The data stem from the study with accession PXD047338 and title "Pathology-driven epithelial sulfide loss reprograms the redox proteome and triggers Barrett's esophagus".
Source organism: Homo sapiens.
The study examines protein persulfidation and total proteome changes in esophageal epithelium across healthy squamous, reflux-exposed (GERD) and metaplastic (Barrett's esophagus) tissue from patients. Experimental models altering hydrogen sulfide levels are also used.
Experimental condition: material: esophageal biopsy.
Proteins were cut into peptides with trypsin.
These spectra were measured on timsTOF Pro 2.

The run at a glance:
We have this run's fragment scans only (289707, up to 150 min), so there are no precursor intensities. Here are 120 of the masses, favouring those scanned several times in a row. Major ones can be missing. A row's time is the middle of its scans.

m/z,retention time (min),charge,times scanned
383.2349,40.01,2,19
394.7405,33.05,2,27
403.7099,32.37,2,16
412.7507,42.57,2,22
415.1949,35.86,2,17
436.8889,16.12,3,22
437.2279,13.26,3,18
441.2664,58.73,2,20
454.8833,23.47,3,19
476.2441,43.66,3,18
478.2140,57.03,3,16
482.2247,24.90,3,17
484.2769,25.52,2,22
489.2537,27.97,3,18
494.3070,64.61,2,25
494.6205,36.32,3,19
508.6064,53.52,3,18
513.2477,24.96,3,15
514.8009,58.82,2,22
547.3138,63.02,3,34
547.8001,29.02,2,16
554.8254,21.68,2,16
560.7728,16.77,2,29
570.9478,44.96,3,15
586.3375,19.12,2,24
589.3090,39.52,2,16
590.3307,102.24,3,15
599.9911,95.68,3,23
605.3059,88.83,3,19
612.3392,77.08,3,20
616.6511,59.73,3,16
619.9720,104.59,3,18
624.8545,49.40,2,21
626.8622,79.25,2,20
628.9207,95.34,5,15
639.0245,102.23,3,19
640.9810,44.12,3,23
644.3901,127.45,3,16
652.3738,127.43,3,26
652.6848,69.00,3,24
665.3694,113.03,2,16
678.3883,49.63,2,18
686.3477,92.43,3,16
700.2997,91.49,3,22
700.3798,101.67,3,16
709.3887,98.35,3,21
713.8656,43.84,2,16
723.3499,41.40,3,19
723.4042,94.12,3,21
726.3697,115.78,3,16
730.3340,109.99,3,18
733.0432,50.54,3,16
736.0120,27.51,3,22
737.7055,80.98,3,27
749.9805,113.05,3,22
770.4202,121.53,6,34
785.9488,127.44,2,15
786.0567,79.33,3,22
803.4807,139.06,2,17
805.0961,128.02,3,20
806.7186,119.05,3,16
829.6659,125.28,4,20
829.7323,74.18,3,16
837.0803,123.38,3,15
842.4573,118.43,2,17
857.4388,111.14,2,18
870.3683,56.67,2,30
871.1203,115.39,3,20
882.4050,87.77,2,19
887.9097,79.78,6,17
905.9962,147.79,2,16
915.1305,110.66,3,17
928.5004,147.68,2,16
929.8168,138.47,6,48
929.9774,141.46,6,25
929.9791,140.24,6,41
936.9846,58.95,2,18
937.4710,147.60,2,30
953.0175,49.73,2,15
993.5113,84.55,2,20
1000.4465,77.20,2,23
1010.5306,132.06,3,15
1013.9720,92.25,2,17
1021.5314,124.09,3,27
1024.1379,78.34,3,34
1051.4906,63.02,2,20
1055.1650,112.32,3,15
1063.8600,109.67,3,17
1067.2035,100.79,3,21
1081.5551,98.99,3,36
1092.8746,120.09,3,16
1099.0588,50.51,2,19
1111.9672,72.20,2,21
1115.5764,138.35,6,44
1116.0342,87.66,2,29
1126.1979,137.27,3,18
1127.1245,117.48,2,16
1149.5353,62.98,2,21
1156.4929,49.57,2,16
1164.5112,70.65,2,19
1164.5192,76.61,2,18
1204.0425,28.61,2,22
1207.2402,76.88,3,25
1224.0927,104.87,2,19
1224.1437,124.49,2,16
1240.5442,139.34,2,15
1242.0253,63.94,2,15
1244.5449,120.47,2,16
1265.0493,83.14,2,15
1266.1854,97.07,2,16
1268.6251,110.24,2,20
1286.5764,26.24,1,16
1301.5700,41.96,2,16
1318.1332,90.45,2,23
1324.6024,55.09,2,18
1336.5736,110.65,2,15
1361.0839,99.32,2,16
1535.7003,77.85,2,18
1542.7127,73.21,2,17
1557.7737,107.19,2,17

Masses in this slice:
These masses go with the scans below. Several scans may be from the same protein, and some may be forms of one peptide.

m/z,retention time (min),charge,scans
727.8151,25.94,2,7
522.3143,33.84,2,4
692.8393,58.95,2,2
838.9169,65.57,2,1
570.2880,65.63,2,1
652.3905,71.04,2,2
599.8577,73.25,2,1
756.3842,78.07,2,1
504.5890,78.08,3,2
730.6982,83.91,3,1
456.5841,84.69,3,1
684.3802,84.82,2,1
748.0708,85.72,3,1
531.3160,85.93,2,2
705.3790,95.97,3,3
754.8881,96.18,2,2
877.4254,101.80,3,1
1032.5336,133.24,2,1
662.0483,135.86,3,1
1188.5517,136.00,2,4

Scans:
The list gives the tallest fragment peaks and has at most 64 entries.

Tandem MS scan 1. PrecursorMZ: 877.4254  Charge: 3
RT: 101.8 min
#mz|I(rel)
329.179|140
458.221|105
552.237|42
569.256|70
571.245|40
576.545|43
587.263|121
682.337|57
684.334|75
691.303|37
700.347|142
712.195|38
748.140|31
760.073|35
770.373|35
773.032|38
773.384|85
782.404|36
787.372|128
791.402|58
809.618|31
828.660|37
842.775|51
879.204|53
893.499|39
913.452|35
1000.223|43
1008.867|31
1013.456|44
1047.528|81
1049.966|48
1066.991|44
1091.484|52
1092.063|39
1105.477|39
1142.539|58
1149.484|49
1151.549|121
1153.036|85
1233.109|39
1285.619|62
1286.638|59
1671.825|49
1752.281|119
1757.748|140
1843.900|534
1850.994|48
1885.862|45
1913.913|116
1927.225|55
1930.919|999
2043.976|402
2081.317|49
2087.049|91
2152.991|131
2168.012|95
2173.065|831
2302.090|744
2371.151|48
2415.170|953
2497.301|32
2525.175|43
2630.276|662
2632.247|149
Proposed peptide: SQLEEISGDSSLVFHVENFDHLK
Probability: 90%
Protein: Collagen alpha-5(VI) chain (COL6A5, A8TX70)
Assigned peaks:
329.179,b3
458.221,b4
569.256,b5-H2O
587.263,b5
682.337,b6-H2O
684.334,y11-NH3^2+
700.347,b6
773.384,y6
787.372,b7
913.452,y16-H2O^2+
1142.539,y20-H2O^2+
1151.549,y20^2+
1285.619,y10
1671.825,y14
1843.900,y16
1913.913,y17-NH3
1930.919,y17
2043.976,y18
2173.065,y19
2302.090,y20
2415.170,y21
2525.175,y22-H2O

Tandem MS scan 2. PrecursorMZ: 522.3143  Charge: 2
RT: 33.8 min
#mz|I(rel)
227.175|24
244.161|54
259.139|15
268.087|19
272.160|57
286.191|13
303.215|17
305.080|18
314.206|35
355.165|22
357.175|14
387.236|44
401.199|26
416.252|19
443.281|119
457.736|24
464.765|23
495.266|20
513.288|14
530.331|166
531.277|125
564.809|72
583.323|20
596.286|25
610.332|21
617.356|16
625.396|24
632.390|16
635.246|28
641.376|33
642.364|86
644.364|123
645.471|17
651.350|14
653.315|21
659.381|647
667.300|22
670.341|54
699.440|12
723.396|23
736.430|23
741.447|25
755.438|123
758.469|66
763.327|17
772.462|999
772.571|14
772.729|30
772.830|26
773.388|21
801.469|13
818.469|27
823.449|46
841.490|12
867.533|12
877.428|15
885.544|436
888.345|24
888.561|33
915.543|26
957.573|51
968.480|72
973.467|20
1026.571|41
Proposed peptide: SAIIENLRK
Probability: 99%
Protein: Collagen alpha-5(VI) chain (COL6A5, A8TX70)
Assigned peaks:
227.175,int. II
244.161,a3
272.160,b3
286.191,y2-NH3
303.215,y2
357.175,int. IEN
443.281,y7^2+
530.331,y4
641.376,y5-H2O
642.364,y5-NH3
659.381,y5
723.396,b7-H2O
755.438,y6-NH3
772.462,y6
867.533,y7-H2O
885.544,y7

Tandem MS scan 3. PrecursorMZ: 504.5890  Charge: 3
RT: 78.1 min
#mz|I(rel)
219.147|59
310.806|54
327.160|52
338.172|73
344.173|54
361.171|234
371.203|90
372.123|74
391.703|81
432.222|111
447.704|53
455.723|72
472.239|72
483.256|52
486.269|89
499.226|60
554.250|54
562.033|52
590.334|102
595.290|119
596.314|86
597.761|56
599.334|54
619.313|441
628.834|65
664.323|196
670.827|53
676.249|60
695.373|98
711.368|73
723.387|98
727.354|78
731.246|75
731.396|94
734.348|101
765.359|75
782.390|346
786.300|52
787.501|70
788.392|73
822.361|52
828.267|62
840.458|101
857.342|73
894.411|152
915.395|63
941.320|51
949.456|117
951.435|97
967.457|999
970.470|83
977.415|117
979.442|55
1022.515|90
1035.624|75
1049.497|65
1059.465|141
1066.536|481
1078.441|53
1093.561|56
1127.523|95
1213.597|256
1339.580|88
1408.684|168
Proposed peptide: ALNFVGQYFTHSK
Probability: 99%
Protein: Collagen alpha-5(VI) chain (COL6A5, A8TX70)
Assigned peaks:
371.203,y3
391.703,y6^2+
432.222,int. FVGQ
455.723,y7^2+
619.313,y5
664.323,y11^2+
765.359,y6-NH3
782.390,y6
949.456,y8-H2O
967.457,y8
1022.515,b9-H2O
1049.497,y9-NH3
1066.536,y9
1213.597,y10

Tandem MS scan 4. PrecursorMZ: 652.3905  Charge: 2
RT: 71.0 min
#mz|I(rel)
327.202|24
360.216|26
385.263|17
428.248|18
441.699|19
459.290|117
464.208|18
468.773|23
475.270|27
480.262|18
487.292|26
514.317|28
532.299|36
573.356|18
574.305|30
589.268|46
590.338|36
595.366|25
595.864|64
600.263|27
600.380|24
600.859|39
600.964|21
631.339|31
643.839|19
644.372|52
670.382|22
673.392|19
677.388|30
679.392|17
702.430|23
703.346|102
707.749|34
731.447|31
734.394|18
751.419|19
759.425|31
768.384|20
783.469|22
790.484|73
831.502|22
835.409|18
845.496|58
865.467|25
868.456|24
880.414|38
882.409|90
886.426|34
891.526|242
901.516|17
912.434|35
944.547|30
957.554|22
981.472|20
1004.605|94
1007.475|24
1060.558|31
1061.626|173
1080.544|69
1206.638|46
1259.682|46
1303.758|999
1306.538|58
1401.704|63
Proposed peptide: NKGITIFAVGVGK
Probability: 99%
Protein: Collagen alpha-5(VI) chain (COL6A5, A8TX70)
Assigned peaks:
327.202,int. AVGV
360.216,y4
459.290,y5
595.366,y12^2+
677.388,y7
790.484,y8
845.496,b8
891.526,y9
944.547,b9
1004.605,y10
1061.626,y11
1303.758,prec

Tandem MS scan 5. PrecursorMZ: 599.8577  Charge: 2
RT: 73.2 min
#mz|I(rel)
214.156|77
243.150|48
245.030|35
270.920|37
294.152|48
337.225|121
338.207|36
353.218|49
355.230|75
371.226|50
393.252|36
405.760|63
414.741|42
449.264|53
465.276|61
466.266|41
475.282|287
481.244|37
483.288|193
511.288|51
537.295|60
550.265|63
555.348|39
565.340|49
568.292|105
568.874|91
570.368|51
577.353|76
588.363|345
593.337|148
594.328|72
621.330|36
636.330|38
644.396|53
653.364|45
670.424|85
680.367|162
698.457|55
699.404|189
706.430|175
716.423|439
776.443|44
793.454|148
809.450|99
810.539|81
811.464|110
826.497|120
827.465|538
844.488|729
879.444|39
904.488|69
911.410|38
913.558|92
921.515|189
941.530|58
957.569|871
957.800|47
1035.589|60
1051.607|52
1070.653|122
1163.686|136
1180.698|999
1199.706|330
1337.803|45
Proposed peptide: QLLQQLSQIK
Probability: 99%
Protein: Collagen alpha-5(VI) chain (COL6A5, A8TX70)
Assigned peaks:
214.156,a2
337.225,b3-H2O
338.207,b3-NH3
355.230,b3
371.226,y3-NH3
465.276,b4-H2O
466.266,b4-NH3
475.282,y4
483.288,b4
570.368,y5-H2O
588.363,y5
593.337,b5-H2O
594.328,b5-NH3
699.404,y6-NH3
706.430,b6-H2O
716.423,y6
793.454,b7-H2O
811.464,b7
827.465,y7-NH3
844.488,y7
921.515,b8-H2O
957.569,y8
1035.589,b9-NH3
1070.653,y9

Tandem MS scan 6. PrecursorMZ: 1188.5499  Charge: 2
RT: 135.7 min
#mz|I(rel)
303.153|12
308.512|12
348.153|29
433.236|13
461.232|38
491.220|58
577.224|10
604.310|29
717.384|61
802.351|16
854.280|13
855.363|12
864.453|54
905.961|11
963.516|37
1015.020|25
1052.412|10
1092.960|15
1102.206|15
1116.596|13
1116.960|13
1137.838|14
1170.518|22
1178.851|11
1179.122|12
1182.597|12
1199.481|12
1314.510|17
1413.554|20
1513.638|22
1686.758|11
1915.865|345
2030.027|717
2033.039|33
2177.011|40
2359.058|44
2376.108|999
Proposed peptide: EAFLPEDSYM(+15.99)DVVFLIDNSR
Probability: 99%
Protein: Collagen alpha-5(VI) chain (COL6A5, A8TX70)
Assigned peaks:
348.153,b3
461.232,b4
491.220,y4
604.310,y5
717.384,y6
802.351,b7
864.453,y7
963.516,y8
1199.481,b10
1314.510,b11
1915.865,y16

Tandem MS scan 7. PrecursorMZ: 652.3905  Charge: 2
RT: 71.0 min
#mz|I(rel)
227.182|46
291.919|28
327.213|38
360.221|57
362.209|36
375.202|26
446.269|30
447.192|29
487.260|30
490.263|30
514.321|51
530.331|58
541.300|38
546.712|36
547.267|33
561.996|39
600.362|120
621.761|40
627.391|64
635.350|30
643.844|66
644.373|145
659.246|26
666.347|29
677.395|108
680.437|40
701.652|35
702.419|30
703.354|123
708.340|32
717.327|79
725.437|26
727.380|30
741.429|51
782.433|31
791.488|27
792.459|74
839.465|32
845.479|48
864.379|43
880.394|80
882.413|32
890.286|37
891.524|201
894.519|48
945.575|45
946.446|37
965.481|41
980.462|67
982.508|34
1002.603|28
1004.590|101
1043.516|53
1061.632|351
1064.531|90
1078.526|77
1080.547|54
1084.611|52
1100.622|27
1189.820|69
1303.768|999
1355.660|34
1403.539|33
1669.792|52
The same precursor as scan 4 and at about the same time. Recurring here: scan 4's b8, y4, y7, y9 and y11.
Proposed peptide: NKGITIFAVGVGK
Probability: 99%
Protein: Collagen alpha-5(VI) chain (COL6A5, A8TX70)
Assigned peaks:
360.221,y4
362.209,int. TIF
375.202,int. FAVG
446.269,y9^2+
530.331,y6
627.391,b6
677.395,y7
845.479,b8
891.524,y9
1061.632,y11
1303.768,prec

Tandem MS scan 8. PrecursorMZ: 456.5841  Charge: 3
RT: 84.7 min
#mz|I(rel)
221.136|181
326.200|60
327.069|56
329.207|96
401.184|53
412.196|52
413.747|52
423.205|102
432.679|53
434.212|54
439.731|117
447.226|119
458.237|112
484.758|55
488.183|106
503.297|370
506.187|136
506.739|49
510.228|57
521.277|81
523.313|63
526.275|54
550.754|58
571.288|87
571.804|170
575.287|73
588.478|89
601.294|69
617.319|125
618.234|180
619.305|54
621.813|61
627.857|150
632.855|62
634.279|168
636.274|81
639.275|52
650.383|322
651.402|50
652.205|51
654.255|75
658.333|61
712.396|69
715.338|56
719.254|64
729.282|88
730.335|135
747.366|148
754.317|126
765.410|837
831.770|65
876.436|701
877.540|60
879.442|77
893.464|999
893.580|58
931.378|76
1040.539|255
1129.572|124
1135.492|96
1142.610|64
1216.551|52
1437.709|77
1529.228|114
Proposed peptide: IITFQDFDKLK
Probability: 90%
Protein: Collagen alpha-5(VI) chain (COL6A5, A8TX70)
Assigned peaks:
506.187,int. QDFD
571.288,y9^2+
650.383,y5
765.410,y6
876.436,y7-NH3
893.464,y7
1040.539,y8

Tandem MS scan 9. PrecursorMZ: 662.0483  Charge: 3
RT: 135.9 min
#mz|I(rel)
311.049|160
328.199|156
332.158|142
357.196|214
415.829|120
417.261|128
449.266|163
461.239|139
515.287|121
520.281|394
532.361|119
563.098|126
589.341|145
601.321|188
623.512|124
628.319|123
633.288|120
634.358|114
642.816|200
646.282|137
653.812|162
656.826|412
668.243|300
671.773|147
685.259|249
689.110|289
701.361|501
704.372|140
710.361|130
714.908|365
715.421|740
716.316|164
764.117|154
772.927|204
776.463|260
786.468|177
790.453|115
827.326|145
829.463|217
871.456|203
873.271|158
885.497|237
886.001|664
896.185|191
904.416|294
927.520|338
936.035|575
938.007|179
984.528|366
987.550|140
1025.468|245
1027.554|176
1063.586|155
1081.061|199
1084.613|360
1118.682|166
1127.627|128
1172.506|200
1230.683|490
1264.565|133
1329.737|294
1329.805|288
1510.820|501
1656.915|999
Proposed peptide: ITLLDVVFVLDHSGSIKK
Probability: 90%
Protein: Collagen alpha-5(VI) chain (COL6A5, A8TX70)
Assigned peaks:
714.908,y13^2+
871.456,y8
885.497,y16^2+
927.520,y17-NH3^2+
936.035,y17^2+
984.528,y9
1230.683,y11
1329.737,y12
1656.915,y15

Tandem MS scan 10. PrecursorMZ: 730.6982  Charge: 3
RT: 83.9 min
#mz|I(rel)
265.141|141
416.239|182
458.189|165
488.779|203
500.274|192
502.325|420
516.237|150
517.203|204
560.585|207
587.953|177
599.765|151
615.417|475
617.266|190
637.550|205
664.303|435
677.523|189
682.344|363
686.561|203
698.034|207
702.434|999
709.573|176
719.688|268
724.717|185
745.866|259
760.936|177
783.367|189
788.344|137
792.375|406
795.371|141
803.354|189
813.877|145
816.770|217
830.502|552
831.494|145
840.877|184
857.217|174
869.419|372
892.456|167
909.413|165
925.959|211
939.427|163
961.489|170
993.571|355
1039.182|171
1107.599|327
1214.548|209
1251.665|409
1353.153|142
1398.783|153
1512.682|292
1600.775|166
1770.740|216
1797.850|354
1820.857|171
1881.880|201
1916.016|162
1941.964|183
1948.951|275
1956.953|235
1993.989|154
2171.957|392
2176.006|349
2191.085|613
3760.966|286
Proposed peptide: M(+15.99)KIGM(+15.99)AQFGSNYQSIIELK
Probability: 99%
Protein: Collagen alpha-5(VI) chain (COL6A5, A8TX70)
Assigned peaks:
488.779,y8-NH3^2+
502.325,y4
615.417,y5
664.303,b6
702.434,y6
788.344,b14^2+
792.375,b7
830.502,y7
939.427,b8
993.571,y8
1107.599,y9
1251.665,y11

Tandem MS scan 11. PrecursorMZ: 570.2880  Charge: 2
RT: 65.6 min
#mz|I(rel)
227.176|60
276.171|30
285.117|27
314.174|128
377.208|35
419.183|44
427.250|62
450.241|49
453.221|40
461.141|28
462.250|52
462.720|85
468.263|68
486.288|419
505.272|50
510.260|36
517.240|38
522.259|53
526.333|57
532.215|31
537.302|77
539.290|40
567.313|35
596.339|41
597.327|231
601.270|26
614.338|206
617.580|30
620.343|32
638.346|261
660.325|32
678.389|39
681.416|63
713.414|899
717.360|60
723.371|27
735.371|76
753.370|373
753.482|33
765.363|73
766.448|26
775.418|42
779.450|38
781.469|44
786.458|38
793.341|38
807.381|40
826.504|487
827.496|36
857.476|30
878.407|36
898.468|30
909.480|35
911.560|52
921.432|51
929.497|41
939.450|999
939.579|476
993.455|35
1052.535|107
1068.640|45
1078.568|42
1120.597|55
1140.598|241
Proposed peptide: SLWDTFKDK
Probability: 99%
Protein: Collagen alpha-5(VI) chain (COL6A5, A8TX70)
Assigned peaks:
537.302,y4
620.343,y5-H2O
638.346,y5
735.371,y6-H2O
753.370,y6
921.432,y7-H2O
939.450,y7
993.455,b8
1052.535,y8
Probable co-eluting peptide: AELIVQPELK [z=2] - b4 427.250, y4 486.288, y6 713.414, y8 939.579

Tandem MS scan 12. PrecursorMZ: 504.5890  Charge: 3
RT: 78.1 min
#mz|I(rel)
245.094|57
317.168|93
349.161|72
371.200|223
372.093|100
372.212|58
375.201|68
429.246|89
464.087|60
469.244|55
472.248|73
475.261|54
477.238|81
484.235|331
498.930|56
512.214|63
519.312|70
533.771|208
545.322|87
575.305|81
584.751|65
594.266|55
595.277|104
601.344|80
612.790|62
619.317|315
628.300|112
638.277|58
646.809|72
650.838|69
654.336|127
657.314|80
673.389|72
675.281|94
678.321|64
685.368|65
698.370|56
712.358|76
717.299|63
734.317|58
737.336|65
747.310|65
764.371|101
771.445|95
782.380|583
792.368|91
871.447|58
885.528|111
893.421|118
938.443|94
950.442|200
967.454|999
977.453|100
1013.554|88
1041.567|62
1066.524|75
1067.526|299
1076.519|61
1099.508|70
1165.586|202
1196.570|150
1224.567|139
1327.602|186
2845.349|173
Same precursor as scan 3 and at about the same time. Shared peaks include that scan's y3, y5, y6, y8 and y9.
Proposed peptide: ALNFVGQYFTHSK
Probability: 99%
Protein: Collagen alpha-5(VI) chain (COL6A5, A8TX70)
Assigned peaks:
371.200,y3
375.201,int. LNF
472.248,y4
484.235,y8^2+
533.771,y9^2+
619.317,y5
712.358,y12-NH3^2+
764.371,y6-H2O
782.380,y6
893.421,y7-NH3
950.442,y8-NH3
967.454,y8
1066.524,y9
1196.570,y10-NH3

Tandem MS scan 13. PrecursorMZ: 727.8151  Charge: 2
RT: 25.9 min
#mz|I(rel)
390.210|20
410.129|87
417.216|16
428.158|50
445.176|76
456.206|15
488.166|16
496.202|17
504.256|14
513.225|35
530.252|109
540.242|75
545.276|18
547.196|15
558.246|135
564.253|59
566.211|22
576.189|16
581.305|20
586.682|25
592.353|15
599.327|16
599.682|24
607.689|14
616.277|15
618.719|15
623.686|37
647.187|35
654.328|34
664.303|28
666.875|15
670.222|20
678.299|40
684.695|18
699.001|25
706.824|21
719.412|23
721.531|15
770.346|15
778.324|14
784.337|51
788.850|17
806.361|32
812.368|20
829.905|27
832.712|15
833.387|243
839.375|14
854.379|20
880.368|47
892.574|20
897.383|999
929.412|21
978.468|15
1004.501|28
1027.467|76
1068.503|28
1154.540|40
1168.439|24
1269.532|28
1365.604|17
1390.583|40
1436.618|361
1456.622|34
Proposed peptide: QGDSGIP(+15.99)GYGQM(+15.99)GR
Probability: 40%
Protein: Collagen alpha-5(VI) chain (COL6A5, A8TX70), if the peptide is right
Assigned peaks:
445.176,b5
530.252,a6
540.242,b6-H2O
558.246,b6
564.253,y5
784.337,y7
833.387,y8-CH4SO
880.368,y8-NH3
897.383,y8
1154.540,y11
1269.532,y12

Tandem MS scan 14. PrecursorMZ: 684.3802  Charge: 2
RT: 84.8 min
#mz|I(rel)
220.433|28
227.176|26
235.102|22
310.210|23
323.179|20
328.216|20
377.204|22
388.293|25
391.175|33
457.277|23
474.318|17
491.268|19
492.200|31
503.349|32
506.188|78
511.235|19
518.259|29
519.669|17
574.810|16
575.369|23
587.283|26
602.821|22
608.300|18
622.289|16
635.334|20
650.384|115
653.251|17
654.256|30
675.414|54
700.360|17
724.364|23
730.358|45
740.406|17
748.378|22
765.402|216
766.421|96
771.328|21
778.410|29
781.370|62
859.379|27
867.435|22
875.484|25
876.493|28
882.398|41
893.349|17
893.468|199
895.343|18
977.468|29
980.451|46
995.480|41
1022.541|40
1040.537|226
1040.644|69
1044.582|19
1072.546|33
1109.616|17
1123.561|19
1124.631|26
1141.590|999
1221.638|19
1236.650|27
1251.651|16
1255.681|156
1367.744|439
The same neutral mass as scan 8, in a different charge state and at about the same time. Shared peaks include scan 8's y5, y6, y7 and y8.
Proposed peptide: IITFQDFDKLK
Probability: 99%
Protein: Collagen alpha-5(VI) chain (COL6A5, A8TX70)
Assigned peaks:
227.176,b2
310.210,b3-H2O
388.293,y3
457.277,b4-H2O
506.188,int. QDFD
602.821,b10-NH3^2+
650.384,y5
700.360,b6-H2O
748.378,y6-NH3
765.402,y6
893.468,y7
1022.541,y8-H2O
1040.537,y8
1123.561,y9-H2O
1141.590,y9
1221.638,b10
1236.650,y10-H2O
1367.744,prec

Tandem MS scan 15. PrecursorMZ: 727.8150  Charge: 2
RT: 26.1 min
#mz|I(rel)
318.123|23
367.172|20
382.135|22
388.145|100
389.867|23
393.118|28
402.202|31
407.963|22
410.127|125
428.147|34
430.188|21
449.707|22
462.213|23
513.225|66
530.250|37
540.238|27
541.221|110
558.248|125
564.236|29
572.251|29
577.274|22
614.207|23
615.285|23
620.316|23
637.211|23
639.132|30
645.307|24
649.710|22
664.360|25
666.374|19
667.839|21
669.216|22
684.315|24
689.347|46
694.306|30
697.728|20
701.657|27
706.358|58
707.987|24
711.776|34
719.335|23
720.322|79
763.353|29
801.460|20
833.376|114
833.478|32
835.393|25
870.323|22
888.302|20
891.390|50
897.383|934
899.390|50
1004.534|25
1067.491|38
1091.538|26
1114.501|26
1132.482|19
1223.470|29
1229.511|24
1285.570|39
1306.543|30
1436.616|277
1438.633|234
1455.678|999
Proposed peptide: QGDSGIP(+15.99)GYGQM(+15.99)GR
Probability: 25%
Protein: Collagen alpha-5(VI) chain (COL6A5, A8TX70), if the peptide is right
Assigned peaks:
388.145,b4
428.147,b5-NH3
540.238,b6-H2O
541.221,b6-NH3
558.248,b6
891.390,b9
897.383,y8
1067.491,y10

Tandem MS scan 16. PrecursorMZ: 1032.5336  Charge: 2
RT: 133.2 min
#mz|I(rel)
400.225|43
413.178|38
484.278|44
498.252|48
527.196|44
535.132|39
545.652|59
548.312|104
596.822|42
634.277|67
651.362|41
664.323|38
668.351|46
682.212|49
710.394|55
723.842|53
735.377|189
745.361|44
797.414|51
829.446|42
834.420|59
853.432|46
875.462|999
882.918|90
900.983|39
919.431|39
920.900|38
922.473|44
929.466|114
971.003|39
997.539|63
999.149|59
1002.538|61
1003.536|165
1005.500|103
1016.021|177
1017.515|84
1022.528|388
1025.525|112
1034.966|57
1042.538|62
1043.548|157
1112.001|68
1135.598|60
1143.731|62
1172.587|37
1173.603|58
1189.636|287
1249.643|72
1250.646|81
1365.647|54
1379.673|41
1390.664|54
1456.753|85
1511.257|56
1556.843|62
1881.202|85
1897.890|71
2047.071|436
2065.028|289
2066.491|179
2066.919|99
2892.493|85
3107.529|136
Proposed peptide: ALLWTTENLFPETPYLR
Probability: 90%
Protein: Collagen alpha-5(VI) chain (COL6A5, A8TX70)
Assigned peaks:
484.278,b4
548.312,y4
797.414,b7-H2O
875.462,y7
929.466,b8
1005.500,y8-NH3
1022.528,y8
1025.525,b9-NH3
1042.538,b9
1135.598,y9
1172.587,b10-NH3
1189.636,b10
1249.643,y10
1250.646,y10 M+1

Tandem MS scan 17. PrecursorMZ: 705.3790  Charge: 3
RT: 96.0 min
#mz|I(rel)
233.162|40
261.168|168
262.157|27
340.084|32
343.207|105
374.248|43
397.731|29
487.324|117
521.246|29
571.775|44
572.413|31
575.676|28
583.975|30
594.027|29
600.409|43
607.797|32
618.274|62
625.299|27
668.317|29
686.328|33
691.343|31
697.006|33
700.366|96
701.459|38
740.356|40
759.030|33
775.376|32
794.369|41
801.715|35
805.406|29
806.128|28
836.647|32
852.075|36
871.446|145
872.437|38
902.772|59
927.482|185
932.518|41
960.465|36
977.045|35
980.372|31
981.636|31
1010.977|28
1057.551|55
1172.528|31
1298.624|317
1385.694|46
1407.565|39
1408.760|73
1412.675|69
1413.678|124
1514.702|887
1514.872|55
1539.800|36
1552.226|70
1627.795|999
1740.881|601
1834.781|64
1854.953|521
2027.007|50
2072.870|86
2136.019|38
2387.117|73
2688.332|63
Proposed peptide: FLILITDGVAQDDVRDPAR
Probability: 90%
Protein: Collagen alpha-5(VI) chain (COL6A5, A8TX70)
Assigned peaks:
233.162,a2
343.207,y3
374.248,b3
487.324,b4
571.775,y10^2+
572.413,a5
600.409,b5
701.459,b6
805.406,y15-H2O^2+
927.482,y17^2+
1298.624,y12
1413.678,y13
1514.702,y14
1627.795,y15
1740.881,y16

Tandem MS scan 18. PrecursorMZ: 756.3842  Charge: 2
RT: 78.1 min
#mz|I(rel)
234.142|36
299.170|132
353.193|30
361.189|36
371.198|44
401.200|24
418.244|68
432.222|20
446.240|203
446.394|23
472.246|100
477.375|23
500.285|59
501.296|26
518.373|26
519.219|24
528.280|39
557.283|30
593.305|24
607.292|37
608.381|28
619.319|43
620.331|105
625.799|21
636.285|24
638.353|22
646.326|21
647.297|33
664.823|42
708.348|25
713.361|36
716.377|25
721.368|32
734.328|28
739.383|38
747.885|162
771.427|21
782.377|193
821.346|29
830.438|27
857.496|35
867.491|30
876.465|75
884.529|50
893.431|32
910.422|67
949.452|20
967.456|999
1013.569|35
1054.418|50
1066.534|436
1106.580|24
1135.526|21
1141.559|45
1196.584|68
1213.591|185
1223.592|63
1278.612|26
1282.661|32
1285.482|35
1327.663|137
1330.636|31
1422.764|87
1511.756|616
Same neutral mass as scan 3, in a different charge state and at about the same time. Recurring here: scan 3's y3, y5, y6, y8, y9 and y10.
Proposed peptide: ALNFVGQYFTHSK
Probability: 99%
Protein: Collagen alpha-5(VI) chain (COL6A5, A8TX70)
Assigned peaks:
234.142,y2
299.170,b3
353.193,y3-H2O
371.198,y3
418.244,a4
432.222,int. FVGQ
446.240,b4
472.246,y4
528.280,b5-NH3
607.292,y10^2+
619.319,y5
713.361,b7-NH3
747.885,prec-NH3^2+
782.377,y6
893.431,y7-NH3
910.422,y7
949.452,y8-H2O
967.456,y8
1066.534,y9
1141.559,b10
1196.584,y10-NH3
1213.591,y10
1278.612,b11
1327.663,y11
1511.756,prec

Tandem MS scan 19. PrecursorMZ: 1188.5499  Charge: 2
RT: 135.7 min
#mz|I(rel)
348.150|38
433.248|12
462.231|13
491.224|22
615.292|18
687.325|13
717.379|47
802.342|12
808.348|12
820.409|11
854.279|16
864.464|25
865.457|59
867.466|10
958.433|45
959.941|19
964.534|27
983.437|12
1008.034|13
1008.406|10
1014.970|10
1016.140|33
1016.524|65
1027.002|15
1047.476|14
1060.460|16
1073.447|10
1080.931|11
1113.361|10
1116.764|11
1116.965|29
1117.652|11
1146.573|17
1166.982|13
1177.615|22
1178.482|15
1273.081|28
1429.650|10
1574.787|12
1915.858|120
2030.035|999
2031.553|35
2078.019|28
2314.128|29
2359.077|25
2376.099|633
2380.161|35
The same precursor as scan 6 and at about the same time. Shared peaks include scan 6's b3, b7, y4, y6, y7 and y16.
Proposed peptide: EAFLPEDSYM(+15.99)DVVFLIDNSR
Probability: 90%
Protein: Collagen alpha-5(VI) chain (COL6A5, A8TX70)
Assigned peaks:
348.150,b3
491.224,y4
687.325,b6
717.379,y6
802.342,b7
864.464,y7
958.433,y16^2+
1014.970,y17^2+
1177.615,y10
1915.858,y16
2376.099,prec

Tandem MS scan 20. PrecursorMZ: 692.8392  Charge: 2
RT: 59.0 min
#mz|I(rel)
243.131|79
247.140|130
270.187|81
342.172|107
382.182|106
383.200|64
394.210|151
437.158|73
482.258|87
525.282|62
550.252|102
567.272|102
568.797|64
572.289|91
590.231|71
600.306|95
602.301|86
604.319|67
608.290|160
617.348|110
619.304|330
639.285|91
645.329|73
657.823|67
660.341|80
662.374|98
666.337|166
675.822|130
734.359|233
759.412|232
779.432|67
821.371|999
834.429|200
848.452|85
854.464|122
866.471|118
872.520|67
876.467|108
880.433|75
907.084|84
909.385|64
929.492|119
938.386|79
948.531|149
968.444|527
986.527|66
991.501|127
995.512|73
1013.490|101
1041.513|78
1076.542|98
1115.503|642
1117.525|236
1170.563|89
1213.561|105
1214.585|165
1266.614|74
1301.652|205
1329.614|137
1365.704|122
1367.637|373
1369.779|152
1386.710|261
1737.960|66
Proposed peptide: VAVFFSN(+0.98)GQTASR
Probability: 85%
Protein: Collagen alpha-5(VI) chain (COL6A5, A8TX70)
Assigned peaks:
394.210,int. VFF
602.301,y6-NH3
619.304,y6
821.371,y8
968.444,y9
1115.503,y10
1214.585,y11

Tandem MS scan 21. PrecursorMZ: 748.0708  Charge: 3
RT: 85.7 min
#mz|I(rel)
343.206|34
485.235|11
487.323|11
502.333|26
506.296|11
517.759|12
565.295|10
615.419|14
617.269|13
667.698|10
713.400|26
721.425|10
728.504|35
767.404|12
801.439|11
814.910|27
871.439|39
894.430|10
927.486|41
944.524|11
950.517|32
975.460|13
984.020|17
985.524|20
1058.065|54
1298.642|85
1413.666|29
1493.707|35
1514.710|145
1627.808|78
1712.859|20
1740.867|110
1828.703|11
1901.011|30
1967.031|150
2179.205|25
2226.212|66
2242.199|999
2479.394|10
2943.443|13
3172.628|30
Compared with scan 17, the neutral mass is about 128.08 Da heavier. The peaks in common include that scan's y3, y12, y13, y14, y15, y16 and y17^2+. Moved by the same mass: that scan's b3 to 502.333 (b4 here).
Proposed peptide: KFLILITDGVAQDDVRDPAR
Probability: 90%
Protein: Collagen alpha-5(VI) chain (COL6A5, A8TX70)
Assigned peaks:
343.206,y3
487.323,int. FLIL
502.333,b4
615.419,b5
713.400,y6
728.504,b6
927.486,y17^2+
950.517,b17^2+
984.020,y18^2+
1298.642,y12
1413.666,y13
1514.710,y14
1627.808,y15
1740.867,y16
1967.031,y18
2242.199,prec

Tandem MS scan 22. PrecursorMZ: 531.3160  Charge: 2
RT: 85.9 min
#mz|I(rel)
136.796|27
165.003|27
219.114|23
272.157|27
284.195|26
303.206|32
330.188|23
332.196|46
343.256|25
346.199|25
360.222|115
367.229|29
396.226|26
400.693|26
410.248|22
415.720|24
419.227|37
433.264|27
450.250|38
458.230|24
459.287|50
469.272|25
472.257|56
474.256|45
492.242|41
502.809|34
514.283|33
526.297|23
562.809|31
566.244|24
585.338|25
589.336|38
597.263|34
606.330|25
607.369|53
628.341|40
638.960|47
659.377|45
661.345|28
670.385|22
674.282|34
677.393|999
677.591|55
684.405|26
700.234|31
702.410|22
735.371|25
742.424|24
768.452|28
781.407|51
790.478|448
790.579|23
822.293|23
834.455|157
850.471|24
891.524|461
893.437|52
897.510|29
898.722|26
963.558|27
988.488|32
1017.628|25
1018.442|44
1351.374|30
Against scan 4, the neutral mass is about 242.15 Da lighter. The peaks in common include that scan's y4, y5, y7, y8 and y9. Shifted by that mass: that scan's b9 to 702.410 (b7 here).
Proposed peptide: GITIFAVGVGK
Probability: 99%
Protein: Collagen alpha-5(VI) chain (COL6A5, A8TX70)
Assigned peaks:
272.157,b3
303.206,y3
332.196,int. IFA
360.222,y4
367.229,b4-H2O
459.287,y5
502.809,y10^2+
585.338,b6-H2O
677.393,y7
684.405,b7-H2O
702.410,b7
790.478,y8
891.524,y9
897.510,b10-H2O

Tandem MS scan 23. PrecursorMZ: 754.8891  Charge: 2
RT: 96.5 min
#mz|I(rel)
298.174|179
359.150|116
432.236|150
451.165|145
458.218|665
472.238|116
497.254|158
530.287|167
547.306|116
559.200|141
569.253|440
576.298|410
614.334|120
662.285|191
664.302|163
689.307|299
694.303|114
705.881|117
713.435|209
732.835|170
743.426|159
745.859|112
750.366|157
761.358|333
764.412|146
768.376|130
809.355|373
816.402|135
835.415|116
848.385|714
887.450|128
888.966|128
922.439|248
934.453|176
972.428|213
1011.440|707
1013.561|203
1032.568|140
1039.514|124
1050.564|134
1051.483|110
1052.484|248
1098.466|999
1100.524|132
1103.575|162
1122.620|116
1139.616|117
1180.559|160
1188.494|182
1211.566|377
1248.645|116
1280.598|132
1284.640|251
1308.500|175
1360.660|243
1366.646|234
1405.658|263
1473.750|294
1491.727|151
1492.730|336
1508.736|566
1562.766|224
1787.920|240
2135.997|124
Proposed peptide: IALLSYSPWESSR
Probability: 99%
Protein: Collagen alpha-5(VI) chain (COL6A5, A8TX70)
Assigned peaks:
664.302,y5
761.358,y6
848.385,y7
1011.440,y8
1013.561,b9-H2O
1098.466,y9
1211.566,y10
Probable co-eluting peptide: LNTQEIFDDWAR [z=2] - y3 432.236, y5 662.285, y6 809.355, y7 922.439, y8 1051.483

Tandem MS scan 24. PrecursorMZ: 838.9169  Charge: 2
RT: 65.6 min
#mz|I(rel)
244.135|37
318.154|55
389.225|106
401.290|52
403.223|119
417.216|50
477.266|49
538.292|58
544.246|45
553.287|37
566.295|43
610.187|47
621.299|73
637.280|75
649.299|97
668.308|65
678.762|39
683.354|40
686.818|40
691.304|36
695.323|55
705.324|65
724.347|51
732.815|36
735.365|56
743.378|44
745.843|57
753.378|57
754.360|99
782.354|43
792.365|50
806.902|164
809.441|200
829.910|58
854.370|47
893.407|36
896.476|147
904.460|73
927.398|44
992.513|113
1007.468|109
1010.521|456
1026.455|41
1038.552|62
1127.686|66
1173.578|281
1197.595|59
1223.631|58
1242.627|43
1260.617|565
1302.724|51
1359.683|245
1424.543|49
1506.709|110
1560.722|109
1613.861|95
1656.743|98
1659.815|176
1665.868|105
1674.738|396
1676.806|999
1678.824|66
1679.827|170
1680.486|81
Proposed peptide: VAM(+15.99)VSYNSGTSYLIR
Probability: 99%
Protein: Collagen alpha-5(VI) chain (COL6A5, A8TX70)
Assigned peaks:
318.154,b3
401.290,y3
417.216,b4
477.266,int. SYLI
649.299,b6-H2O
809.441,y7
829.910,prec-H2O^2+
896.476,y8
992.513,y9-H2O
1010.521,y9
1026.455,b10
1173.578,y10
1242.627,y11-H2O
1260.617,y11
1359.683,y12
1506.709,y13
1560.722,y14-NH3

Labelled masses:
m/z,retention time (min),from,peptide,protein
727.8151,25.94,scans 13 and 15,QGDSGIP(+15.99)GYGQM(+15.99)GR (only a guess),"COL6A5, if the peptide is right"
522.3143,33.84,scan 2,SAIIENLRK,COL6A5
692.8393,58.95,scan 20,VAVFFSN(+0.98)GQTASR,COL6A5
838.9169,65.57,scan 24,VAM(+15.99)VSYNSGTSYLIR,COL6A5
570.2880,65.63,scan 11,SLWDTFKDK,COL6A5
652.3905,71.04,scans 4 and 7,NKGITIFAVGVGK,COL6A5
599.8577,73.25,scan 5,QLLQQLSQIK,COL6A5
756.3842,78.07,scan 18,ALNFVGQYFTHSK,COL6A5
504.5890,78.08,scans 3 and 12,ALNFVGQYFTHSK,COL6A5
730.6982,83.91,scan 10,M(+15.99)KIGM(+15.99)AQFGSNYQSIIELK,COL6A5
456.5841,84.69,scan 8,IITFQDFDKLK,COL6A5
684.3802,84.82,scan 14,IITFQDFDKLK,COL6A5
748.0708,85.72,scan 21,KFLILITDGVAQDDVRDPAR,COL6A5
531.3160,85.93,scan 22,GITIFAVGVGK,COL6A5
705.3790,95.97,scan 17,FLILITDGVAQDDVRDPAR,COL6A5
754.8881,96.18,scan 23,IALLSYSPWESSR,COL6A5
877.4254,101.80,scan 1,SQLEEISGDSSLVFHVENFDHLK,COL6A5
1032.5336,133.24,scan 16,ALLWTTENLFPETPYLR,COL6A5
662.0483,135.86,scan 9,ITLLDVVFVLDHSGSIKK,COL6A5
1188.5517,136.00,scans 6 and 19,EAFLPEDSYM(+15.99)DVVFLIDNSR,COL6A5

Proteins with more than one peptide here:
- Scans 1, 2, 3, 4, 5, 6, 7, 8, 9, 10, 11, 12, 14, 16, 17, 18, 19, 20, 21, 22, 23 and 24: 17 peptides of Collagen alpha-5(VI) chain (COL6A5, A8TX70). These scans cover residues 710-722, 730-749, 769-791, 810-827, 875-883, 943-955, 1042-1060, 1160-1170, 1289-1297, 1801-1815, 1824-1833, 1867-1879, 1953-1972, 2008-2020 and 2061-2077 of its 2615 residues. Scans 13 and 15 may belong here too.